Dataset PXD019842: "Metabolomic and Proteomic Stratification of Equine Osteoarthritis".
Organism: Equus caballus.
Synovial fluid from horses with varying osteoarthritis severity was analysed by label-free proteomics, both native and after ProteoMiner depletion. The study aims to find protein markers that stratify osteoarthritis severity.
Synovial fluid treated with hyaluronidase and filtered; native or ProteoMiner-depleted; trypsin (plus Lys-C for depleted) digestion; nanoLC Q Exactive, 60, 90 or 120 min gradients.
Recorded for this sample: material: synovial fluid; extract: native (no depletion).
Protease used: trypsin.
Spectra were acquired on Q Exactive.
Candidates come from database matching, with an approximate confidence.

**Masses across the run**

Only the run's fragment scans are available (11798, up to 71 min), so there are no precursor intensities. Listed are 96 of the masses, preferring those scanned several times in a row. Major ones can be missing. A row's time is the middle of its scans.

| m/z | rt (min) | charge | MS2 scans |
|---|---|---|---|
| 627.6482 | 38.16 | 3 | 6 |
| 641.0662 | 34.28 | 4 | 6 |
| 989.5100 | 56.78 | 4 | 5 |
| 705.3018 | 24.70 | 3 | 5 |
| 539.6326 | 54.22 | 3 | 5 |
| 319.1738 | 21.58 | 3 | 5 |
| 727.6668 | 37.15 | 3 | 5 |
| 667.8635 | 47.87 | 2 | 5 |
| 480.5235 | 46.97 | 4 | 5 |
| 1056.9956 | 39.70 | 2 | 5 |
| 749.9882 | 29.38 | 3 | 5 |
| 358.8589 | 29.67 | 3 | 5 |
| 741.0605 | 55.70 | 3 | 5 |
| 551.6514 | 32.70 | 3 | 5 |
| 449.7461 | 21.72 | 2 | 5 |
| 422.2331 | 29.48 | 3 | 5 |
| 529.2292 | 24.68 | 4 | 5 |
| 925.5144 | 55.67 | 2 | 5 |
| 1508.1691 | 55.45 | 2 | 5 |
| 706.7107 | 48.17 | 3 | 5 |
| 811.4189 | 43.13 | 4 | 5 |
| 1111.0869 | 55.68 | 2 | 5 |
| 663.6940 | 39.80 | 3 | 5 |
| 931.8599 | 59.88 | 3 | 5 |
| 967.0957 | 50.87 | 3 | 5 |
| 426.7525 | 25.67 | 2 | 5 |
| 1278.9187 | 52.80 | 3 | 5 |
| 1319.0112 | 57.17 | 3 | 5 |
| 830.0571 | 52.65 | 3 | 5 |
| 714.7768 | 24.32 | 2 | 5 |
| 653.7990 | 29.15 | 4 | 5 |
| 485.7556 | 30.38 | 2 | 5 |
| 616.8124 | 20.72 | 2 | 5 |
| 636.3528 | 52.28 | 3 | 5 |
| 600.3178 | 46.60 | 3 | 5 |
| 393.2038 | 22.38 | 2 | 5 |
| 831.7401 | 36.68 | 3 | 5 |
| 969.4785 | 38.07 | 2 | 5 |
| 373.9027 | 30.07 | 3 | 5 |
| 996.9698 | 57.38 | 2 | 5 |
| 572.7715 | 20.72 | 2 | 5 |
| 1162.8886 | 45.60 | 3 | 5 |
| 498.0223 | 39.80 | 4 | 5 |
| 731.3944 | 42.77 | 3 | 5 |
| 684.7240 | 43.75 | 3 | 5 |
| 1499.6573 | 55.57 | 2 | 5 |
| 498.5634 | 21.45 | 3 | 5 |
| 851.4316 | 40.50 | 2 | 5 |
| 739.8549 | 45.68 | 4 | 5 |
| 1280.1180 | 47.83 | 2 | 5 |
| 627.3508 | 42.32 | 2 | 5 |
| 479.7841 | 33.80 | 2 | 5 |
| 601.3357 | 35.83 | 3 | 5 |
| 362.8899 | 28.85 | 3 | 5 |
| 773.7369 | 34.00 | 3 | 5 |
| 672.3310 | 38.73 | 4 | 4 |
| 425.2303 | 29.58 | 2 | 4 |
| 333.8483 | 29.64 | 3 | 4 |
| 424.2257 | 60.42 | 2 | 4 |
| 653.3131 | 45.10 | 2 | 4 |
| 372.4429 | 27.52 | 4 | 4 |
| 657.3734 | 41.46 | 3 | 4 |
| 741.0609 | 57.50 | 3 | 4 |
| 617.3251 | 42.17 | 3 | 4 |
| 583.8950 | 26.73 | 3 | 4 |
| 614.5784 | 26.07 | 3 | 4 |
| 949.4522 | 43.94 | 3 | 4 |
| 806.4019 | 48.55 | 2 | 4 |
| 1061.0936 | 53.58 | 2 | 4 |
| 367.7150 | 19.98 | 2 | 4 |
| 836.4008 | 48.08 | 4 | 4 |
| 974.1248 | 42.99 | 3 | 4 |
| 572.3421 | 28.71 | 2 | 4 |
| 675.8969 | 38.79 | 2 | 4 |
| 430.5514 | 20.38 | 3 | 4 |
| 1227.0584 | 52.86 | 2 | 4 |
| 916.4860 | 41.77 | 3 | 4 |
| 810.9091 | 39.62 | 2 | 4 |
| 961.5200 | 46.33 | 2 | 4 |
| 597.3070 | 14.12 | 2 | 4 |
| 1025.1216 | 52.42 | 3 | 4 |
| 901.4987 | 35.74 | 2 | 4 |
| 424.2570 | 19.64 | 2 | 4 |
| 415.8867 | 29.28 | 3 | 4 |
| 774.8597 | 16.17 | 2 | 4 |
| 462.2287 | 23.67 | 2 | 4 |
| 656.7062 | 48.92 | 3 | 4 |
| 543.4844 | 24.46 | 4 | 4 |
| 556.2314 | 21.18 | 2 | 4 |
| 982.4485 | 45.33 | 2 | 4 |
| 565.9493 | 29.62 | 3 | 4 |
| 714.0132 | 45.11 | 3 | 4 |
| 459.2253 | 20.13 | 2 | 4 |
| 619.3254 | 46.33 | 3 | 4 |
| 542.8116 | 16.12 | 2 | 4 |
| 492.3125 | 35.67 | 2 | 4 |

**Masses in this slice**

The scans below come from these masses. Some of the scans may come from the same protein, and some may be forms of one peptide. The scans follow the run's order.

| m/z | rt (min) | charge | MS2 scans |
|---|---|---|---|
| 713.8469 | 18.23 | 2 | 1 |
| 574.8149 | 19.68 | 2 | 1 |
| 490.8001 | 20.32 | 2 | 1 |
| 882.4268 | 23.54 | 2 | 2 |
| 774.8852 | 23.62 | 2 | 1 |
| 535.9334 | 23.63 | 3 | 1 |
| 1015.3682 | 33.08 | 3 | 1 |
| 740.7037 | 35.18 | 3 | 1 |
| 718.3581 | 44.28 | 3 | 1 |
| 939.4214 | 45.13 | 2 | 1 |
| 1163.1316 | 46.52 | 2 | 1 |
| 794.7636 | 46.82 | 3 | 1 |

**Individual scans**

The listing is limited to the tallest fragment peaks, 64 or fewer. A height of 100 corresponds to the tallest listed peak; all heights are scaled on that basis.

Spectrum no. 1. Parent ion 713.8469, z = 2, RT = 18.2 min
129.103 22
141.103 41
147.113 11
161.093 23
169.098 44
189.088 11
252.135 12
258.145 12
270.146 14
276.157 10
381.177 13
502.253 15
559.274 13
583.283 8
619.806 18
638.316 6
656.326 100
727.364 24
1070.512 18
Suggested sequence: TSPATNQAPGPEEK, probability 99%
Protein: Purkinje cell protein 4 like 1 (PCP4L1, F6Q1W3)
Peak identities:
129.103,y1-H2O
141.103,int. PA-CO
147.113,y1
161.093,a2
169.098,int. PA
189.088,b2
252.135,int. PGP
258.145,a3
270.146,int. PAT
276.157,y2
381.177,int. PGPE
502.253,y4
559.274,y5
583.283,int. PATNQA
619.806,y12²⁺
638.316,y6-H2O
656.326,y6
727.364,y7
1070.512,y10

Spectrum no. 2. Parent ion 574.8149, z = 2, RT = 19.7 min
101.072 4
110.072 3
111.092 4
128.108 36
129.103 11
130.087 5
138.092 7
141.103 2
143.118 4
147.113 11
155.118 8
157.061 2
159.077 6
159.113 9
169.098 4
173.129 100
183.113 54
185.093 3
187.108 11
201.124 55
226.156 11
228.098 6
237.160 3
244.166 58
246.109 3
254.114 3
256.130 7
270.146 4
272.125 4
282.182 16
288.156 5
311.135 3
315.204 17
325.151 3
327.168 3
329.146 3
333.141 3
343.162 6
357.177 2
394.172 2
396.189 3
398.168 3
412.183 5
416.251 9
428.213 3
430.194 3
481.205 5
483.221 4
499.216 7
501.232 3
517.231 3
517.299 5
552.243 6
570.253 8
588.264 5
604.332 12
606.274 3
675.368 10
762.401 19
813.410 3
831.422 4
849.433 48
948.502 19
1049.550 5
Suggested sequence: VTVSSASTTAPK, probability 99%
Protein: Immunoglobulin heavy constant mu (IGHM, A0A5F5PLA4)
Peak identities:
129.103,y1-H2O
130.087,y1-NH3
141.103,int. AP-CO
147.113,y1
159.077,int. SA
159.113,int. VS-CO
169.098,int. AP
173.129,a2
183.113,b2-H2O
187.108,int. VS
201.124,b2
226.156,y2-H2O
228.098,int. SSA-H2O
244.166,y2
246.109,int. SSA
270.146,int. TAP
282.182,b3-H2O
288.156,int. TVS
315.204,y3
333.141,int. SSAS
416.251,y4
517.299,y5
604.332,y6
675.368,y7
762.401,y8
831.422,y9-H2O
849.433,y9
948.502,y10
1049.550,y11

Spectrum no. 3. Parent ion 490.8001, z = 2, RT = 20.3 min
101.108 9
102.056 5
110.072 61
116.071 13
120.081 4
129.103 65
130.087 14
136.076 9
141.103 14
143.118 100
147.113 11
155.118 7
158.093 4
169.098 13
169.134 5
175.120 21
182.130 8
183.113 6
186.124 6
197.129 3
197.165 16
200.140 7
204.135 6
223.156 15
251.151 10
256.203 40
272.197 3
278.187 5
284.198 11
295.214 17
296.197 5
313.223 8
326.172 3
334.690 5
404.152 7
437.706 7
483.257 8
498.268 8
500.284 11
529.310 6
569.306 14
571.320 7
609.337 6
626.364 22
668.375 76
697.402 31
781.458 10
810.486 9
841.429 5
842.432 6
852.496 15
Suggested sequence: KALPAPVER, probability 99%
Protein: Immunoglobulin heavy constant mu (IGHM, H9GZQ9)
Peak identities:
101.108,a1
102.056,E immonium
158.093,y1-NH3
175.120,y1
182.130,b2-H2O
183.113,b2-NH3
197.129,b4-NH3²⁺
200.140,b2
295.214,b3-H2O
296.197,b3-NH3
313.223,b3
326.172,int. PVE
334.690,y6²⁺
483.257,y4-NH3
500.284,y4
571.320,y5
668.375,y6
781.458,y7
852.496,y8

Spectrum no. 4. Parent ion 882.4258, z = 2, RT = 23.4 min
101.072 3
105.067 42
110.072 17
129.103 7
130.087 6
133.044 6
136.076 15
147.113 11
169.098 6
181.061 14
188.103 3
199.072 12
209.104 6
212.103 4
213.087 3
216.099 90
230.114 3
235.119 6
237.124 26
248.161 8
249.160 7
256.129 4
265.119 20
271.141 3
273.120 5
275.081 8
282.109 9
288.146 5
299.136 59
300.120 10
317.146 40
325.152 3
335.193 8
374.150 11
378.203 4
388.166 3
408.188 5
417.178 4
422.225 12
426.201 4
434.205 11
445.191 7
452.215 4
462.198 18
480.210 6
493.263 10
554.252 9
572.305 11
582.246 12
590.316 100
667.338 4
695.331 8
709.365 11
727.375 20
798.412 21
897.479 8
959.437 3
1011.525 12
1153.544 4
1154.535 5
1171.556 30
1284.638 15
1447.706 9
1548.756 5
Suggested sequence: SQTYIC[+57.0215]NVAHPASSTK, probability 99%
Protein: Immunoglobulin heavy constant mu (IGHM, A0A5F5PLA4)
Peak identities:
101.072,Q immonium
110.072,H immonium
129.103,y1-H2O
130.087,y1-NH3
133.044,C(cam) immonium
136.076,Y immonium
147.113,y1
169.098,int. PA
188.103,a2
199.072,b2-NH3
209.104,int. AH
212.103,int. QT-H2O
216.099,b2
230.114,int. QT
235.119,int. HP
237.124,int. TY-CO
248.161,y2
256.129,int. PAS
265.119,int. TY
275.081,int. C[+57.0215]N
299.136,b3-H2O
300.120,b3-NH3
317.146,b3
335.193,y3
374.150,int. C[+57.0215]NV
378.203,int. TYI
388.166,int. IC[+57.0215]N
422.225,y4
445.191,int. C[+57.0215]NVA
452.215,a4
462.198,b4-H2O
480.210,b4
493.263,y5
572.305,y6-H2O
590.316,y6
709.365,y7-H2O
727.375,y7
798.412,y8
897.479,y9
1011.525,y10
1153.544,y11-H2O
1154.535,y11-NH3
1171.556,y11
1284.638,y12
1447.706,y13
1548.756,y14

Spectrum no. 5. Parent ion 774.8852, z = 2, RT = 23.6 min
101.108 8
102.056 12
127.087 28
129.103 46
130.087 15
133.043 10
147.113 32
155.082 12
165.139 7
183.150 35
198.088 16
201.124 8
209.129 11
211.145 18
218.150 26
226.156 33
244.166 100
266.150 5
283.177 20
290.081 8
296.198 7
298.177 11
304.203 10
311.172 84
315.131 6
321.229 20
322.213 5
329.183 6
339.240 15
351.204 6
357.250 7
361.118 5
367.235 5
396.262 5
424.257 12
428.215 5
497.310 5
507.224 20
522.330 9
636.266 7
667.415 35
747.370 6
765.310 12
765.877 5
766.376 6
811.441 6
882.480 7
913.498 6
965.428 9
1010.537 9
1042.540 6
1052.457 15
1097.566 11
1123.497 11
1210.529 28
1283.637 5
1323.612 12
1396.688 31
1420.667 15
Suggested sequence: KPLSASSIEEC[+57.0215]EAK, probability 99%
Protein: Plasminogen (PLG, A0A9L0SQ87)
Peak identities:
101.108,a1
102.056,E immonium
129.103,y1-H2O
130.087,y1-NH3
133.043,C(cam) immonium
147.113,y1
201.124,y2-NH3
209.129,b2-NH3
218.150,y2
226.156,b2
298.177,int. PLS
321.229,b3-H2O
322.213,b3-NH3
329.183,y3-H2O
339.240,b3
361.118,int. C[+57.0215]EA
497.310,b5
507.224,y4
636.266,y5
765.310,y6
765.877,precursor-H2O²⁺
766.376,precursor-NH3²⁺
913.498,b9
965.428,y8
1042.540,b10
1052.457,y9
1123.497,y10
1210.529,y11
1323.612,y12
1420.667,y13

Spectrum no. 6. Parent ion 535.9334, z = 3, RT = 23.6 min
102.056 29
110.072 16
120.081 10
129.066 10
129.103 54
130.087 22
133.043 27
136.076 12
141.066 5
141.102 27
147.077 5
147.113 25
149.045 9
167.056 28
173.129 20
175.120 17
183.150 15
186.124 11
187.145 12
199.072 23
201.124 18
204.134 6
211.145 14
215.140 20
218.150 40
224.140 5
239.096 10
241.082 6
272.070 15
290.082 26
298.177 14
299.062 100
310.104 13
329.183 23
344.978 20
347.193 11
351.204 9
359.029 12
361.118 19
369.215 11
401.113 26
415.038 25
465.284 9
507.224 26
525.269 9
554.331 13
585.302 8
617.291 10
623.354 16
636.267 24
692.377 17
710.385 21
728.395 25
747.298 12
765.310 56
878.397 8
Relative to scan 5, the neutral mass is about 57.02 Da heavier. Shared peaks include that scan's y1, y2, y4, y5 and y6. Shifted by that mass: scan 5's b5 to 554.331.
Suggested sequence: [+57.0215]-KPLSASSIEEC[+57.0215]EAK, probability 85% or K[+57.0215]PLSASSIEEC[+57.0215]EAK, probability 5%
Protein: Plasminogen (PLG, A0A9L0SQ87)
Peak identities (top candidate):
102.056,E immonium
129.103,y1-H2O
130.087,y1-NH3
133.043,C(cam) immonium
147.113,y1
186.124,b1
201.124,y2-NH3
218.150,y2
298.177,int. PLS
329.183,y3-H2O
347.193,y3
361.118,int. C[+57.0215]EA
369.215,int. PLSA
465.284,b4-H2O
507.224,y4
554.331,b5
623.354,b6-H2O
636.267,y5
710.385,b7-H2O
728.395,b7
747.298,y6-H2O
765.310,y6
878.397,y7

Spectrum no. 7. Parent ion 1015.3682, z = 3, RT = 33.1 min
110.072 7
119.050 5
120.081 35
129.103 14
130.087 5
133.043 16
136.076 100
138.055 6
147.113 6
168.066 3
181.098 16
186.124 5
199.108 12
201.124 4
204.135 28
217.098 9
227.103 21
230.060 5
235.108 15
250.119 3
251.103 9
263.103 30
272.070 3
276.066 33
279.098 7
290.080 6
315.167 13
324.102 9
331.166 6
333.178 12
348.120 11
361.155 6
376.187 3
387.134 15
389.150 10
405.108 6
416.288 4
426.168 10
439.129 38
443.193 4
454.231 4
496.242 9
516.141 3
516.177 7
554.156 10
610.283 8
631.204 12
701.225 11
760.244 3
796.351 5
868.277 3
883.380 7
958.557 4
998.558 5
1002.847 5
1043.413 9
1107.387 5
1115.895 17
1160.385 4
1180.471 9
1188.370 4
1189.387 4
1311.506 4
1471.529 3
Suggested sequence: FDYC[+57.0215]DIPEC[+57.0215]EDEC[+57.0215]MHC[+57.0215]SGENYEGK, probability 99%
Protein: Plasminogen (PLG, A0A9L0SQ87)
Peak identities:
110.072,H immonium
120.081,F immonium
129.103,y1-H2O
130.087,y1-NH3
133.043,C(cam) immonium
136.076,Y immonium
147.113,y1
186.124,y2-H2O
199.108,int. PE-CO
204.135,y2
227.103,int. PE
235.108,a2
251.103,int. DY-CO
263.103,b2
272.070,int. EC[+57.0215]-H2O
276.066,int. C[+57.0215]D
279.098,int. DY
290.080,int. EC[+57.0215]
315.167,y3-H2O
324.102,int. YC[+57.0215]
333.178,y3
387.134,int. PEC[+57.0215]
389.150,int. C[+57.0215]DI
405.108,int. C[+57.0215]ED
426.168,b3
439.129,int. DYC[+57.0215]
496.242,y4
516.177,int. PEC[+57.0215]E
554.156,int. DYC[+57.0215]D
610.283,y5
631.204,int. PEC[+57.0215]ED
701.225,b5
760.244,int. PEC[+57.0215]EDE
796.351,y7
883.380,y8
1002.847,y16²⁺
1043.413,y9
1107.387,y18-NH3²⁺
1115.895,y18²⁺
1180.471,y10
1311.506,y11

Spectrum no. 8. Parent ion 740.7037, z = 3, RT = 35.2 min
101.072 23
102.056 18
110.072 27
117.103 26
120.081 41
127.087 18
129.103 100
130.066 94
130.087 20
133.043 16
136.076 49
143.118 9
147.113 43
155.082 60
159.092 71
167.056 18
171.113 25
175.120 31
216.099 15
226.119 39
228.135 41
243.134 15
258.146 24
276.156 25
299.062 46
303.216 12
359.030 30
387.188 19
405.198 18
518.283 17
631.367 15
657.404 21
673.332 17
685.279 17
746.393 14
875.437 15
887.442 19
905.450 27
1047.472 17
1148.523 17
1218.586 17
Suggested sequence: KPQTYWTPGASQEDLLEEK, probability 99%
Protein: Complement factor I (CFI, A0A9L0RE17)
Peak identities:
101.072,Q immonium
102.056,E immonium
127.087,int. PG-CO
129.103,y1-H2O
130.066,y2-NH3²⁺
130.087,y1-NH3
136.076,Y immonium
147.113,y1
155.082,int. PG
159.092,W immonium
216.099,int. SQ
226.119,int. PQ
228.135,b4²⁺
243.134,int. LE
258.146,y2-H2O
276.156,y2
387.188,y3-H2O
405.198,y3
518.283,y4
631.367,y5
673.332,b12²⁺
746.393,y6
875.437,y7
887.442,b7-H2O
905.450,b7
1218.586,y11

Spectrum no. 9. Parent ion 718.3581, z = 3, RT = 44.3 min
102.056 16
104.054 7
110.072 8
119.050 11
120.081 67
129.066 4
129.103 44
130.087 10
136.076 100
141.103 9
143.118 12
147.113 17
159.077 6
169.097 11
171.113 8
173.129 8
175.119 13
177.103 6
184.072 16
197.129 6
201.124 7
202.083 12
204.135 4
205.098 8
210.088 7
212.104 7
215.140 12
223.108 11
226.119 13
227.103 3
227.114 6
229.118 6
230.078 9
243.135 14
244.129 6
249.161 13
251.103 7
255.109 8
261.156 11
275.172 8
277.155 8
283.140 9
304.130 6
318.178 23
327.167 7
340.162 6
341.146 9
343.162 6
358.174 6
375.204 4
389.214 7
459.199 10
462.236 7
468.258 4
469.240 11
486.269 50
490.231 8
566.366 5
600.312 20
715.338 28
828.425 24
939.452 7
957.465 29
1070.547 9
Suggested sequence: GGSAGFVSGLSYLELDNPAGNK, probability 99%
Protein: Complement component C7 (C7, A0A9L0TLN0)
Peak identities:
102.056,E immonium
120.081,F immonium
129.066,int. AG
129.103,y1-H2O
130.087,y1-NH3
136.076,Y immonium
141.103,int. PA-CO
143.118,int. GL-CO
147.113,y1
159.077,int. SA
169.097,int. PA
171.113,int. GL
173.129,int. LS-CO
177.103,int. GF-CO
184.072,b3-H2O
201.124,int. LS
202.083,b3
205.098,int. GF
212.104,int. NP
215.140,int. LE-CO
223.108,int. SY-CO
226.119,int. PAG
229.118,int. LD
230.078,int. DN
243.135,int. LE
244.129,y2-NH3
249.161,int. YL-CO
251.103,int. SY
255.109,b4-H2O
261.156,y2
277.155,int. YL
283.140,int. NPA
318.178,y3
340.162,int. NPAG
343.162,int. LDN
358.174,y7²⁺
375.204,int. AGFV
389.214,y4
459.199,b6-H2O
469.240,y5-NH3
486.269,y5
600.312,y6
715.338,y7
828.425,y8
939.452,y9-H2O
957.465,y9
1070.547,y10

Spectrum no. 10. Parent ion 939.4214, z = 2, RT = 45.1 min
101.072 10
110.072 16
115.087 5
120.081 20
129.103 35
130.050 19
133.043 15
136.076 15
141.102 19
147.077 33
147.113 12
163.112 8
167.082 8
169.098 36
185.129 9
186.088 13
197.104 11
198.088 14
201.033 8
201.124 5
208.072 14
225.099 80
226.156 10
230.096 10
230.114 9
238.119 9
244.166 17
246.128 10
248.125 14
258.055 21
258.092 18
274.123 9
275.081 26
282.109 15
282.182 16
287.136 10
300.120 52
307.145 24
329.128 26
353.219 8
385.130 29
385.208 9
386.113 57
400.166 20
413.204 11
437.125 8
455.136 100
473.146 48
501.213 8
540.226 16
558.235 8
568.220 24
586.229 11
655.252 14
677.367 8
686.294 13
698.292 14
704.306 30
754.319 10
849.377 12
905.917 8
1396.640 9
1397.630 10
Suggested sequence: C[+39.9949]GGQSISVTSITPC[+57.0215]AAGTQ, probability 40%
Protein: Complement component C7 (C7, A0A9L0TLN0), if the peptide is right
Peak identities:
101.072,Q immonium
130.050,y1-NH3
133.043,C(cam) immonium
147.077,y1
201.033,b2
230.114,y2-H2O
248.125,y2
258.055,b3
287.136,y3-H2O
329.128,int. PC[+57.0215]A
386.113,b4
400.166,int. PC[+57.0215]AA
455.136,b5-H2O
473.146,b5
558.235,a6
568.220,b6-H2O
586.229,b6
655.252,b7-H2O
686.294,y7-H2O
704.306,y7
754.319,b8-H2O

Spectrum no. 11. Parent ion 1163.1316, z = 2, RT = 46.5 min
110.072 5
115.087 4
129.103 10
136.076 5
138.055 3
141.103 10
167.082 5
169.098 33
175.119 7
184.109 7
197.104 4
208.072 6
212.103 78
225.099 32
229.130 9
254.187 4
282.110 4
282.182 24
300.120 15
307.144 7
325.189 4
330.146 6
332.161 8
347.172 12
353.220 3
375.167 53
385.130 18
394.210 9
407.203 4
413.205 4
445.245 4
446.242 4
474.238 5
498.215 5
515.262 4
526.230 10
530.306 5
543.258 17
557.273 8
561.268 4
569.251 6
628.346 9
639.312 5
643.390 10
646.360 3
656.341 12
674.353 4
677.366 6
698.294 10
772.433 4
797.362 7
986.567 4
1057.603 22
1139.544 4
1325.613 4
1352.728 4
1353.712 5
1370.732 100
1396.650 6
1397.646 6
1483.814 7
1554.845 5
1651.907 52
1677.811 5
Suggested sequence: VSLPNYPAIPTDATLELQNLR, probability 99%
Protein: Aggrecan core protein (ACAN, F7C3C6)
Peak identities:
136.076,Y immonium
169.098,b2-H2O
175.119,y1
184.109,int. PN-CO
212.103,int. PN
282.182,b3-H2O
325.189,int. LPN
332.161,int. YPA
375.167,int. PNY
445.245,int. YPAI
530.306,y4
543.258,int. PNYPA
643.390,y5
646.360,a6
656.341,b6-H2O
674.353,b6
772.433,y6
986.567,y8
1057.603,y9
1352.728,y12-H2O
1353.712,y12-NH3
1370.732,y12
1483.814,y13
1554.845,y14
1651.907,y15
Another precursor seems to contribute: SHC[+57.0215]IAEVKEDDLPSDLPALAADFAEDKEIC[+57.0215]K [z=3] - b2 225.099, y2 307.144, b3 385.130, b4 498.215, b5 569.251, y5 677.366, b6 698.294, b7 797.362, y9 1139.544, y11 1325.613, y12 1396.650, b12 1397.646, y15 1677.811

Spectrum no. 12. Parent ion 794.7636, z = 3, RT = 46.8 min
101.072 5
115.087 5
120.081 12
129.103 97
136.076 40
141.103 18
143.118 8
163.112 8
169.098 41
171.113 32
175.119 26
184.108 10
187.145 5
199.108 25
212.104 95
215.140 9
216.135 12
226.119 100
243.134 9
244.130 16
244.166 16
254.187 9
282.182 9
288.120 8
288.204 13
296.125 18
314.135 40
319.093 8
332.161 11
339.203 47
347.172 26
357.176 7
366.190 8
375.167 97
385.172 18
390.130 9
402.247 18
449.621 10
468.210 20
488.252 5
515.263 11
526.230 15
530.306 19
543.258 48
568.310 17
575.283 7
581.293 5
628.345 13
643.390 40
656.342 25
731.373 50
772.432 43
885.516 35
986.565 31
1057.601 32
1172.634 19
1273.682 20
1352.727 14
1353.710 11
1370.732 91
Against scan 11, this peptide measures about 57.02 Da heavier. Recurring here: scan 11's y1, y4, y5, y6, y8, y9 and y12. Shifted by that mass: scan 11's b6 to 731.373.
Suggested sequence: [+57.0215]-VSLPNYPAIPTDATLELQNLR, probability 75%
Protein: Aggrecan core protein (ACAN, F7C3C6), if the peptide is right
Peak identities:
101.072,Q immonium
129.103,a1
136.076,Y immonium
141.103,int. PA-CO
169.098,int. PA
171.113,int. PT-CO
175.119,y1
184.108,int. PN-CO
187.145,int. TL-CO
199.108,int. PT
212.104,int. PN
215.140,int. TL
216.135,a2
226.119,b2-H2O
243.134,int. LE
244.130,b2
282.182,int. PAI
288.120,int. TDA
288.204,y2
296.125,int. PTD-H2O
314.135,int. PTD
332.161,int. YPA
339.203,b3-H2O
375.167,int. PNY
385.172,int. PTDA
402.247,y3
488.252,int. LPNY
530.306,y4
543.258,int. PNYPA
568.310,b5
643.390,y5
656.342,int. PNYPAI
731.373,b6
772.432,y6
885.516,y7
986.565,y8
1057.601,y9
1172.634,y10
1273.682,y11
1352.727,y12-H2O
1353.710,y12-NH3
1370.732,y12

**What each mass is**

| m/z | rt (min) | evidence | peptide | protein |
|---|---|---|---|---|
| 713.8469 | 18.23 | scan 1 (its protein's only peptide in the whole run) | TSPATNQAPGPEEK | PCP4L1 (rests on one peptide) |
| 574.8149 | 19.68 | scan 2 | VTVSSASTTAPK | IGHM |
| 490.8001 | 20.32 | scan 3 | KALPAPVER | IGHM |
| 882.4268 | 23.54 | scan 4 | SQTYIC[+57.0215]NVAHPASSTK | IGHM |
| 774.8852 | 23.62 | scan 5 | KPLSASSIEEC[+57.0215]EAK | PLG |
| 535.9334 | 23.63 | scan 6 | [+57.0215]-KPLSASSIEEC[+57.0215]EAK (site uncertain) | PLG |
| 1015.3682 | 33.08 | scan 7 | FDYC[+57.0215]DIPEC[+57.0215]EDEC[+57.0215]MHC[+57.0215]SGENYEGK | PLG |
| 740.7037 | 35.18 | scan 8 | KPQTYWTPGASQEDLLEEK | CFI |
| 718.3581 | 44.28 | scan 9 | GGSAGFVSGLSYLELDNPAGNK | Complement component C7 (A0A9L0TLN0) |
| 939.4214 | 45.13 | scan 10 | C[+39.9949]GGQSISVTSITPC[+57.0215]AAGTQ (only a guess) | Complement component C7 (A0A9L0TLN0), if the peptide is right |
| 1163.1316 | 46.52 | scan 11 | VSLPNYPAIPTDATLELQNLR | ACAN |
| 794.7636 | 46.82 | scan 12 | [+57.0215]-VSLPNYPAIPTDATLELQNLR (uncertain) | ACAN, if the peptide is right |

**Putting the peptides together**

- Scans 2 and 4: 2 peptides of Immunoglobulin heavy constant mu (IGHM, A0A5F5PLA4). These scans cover residues 126-137 and 208-223 of its 525 residues.
- Scans 5, 6 and 7: 2 peptides of Plasminogen (PLG, A0A9L0SQ87). These scans cover residues 106-119 and 240-263 of its 878 residues.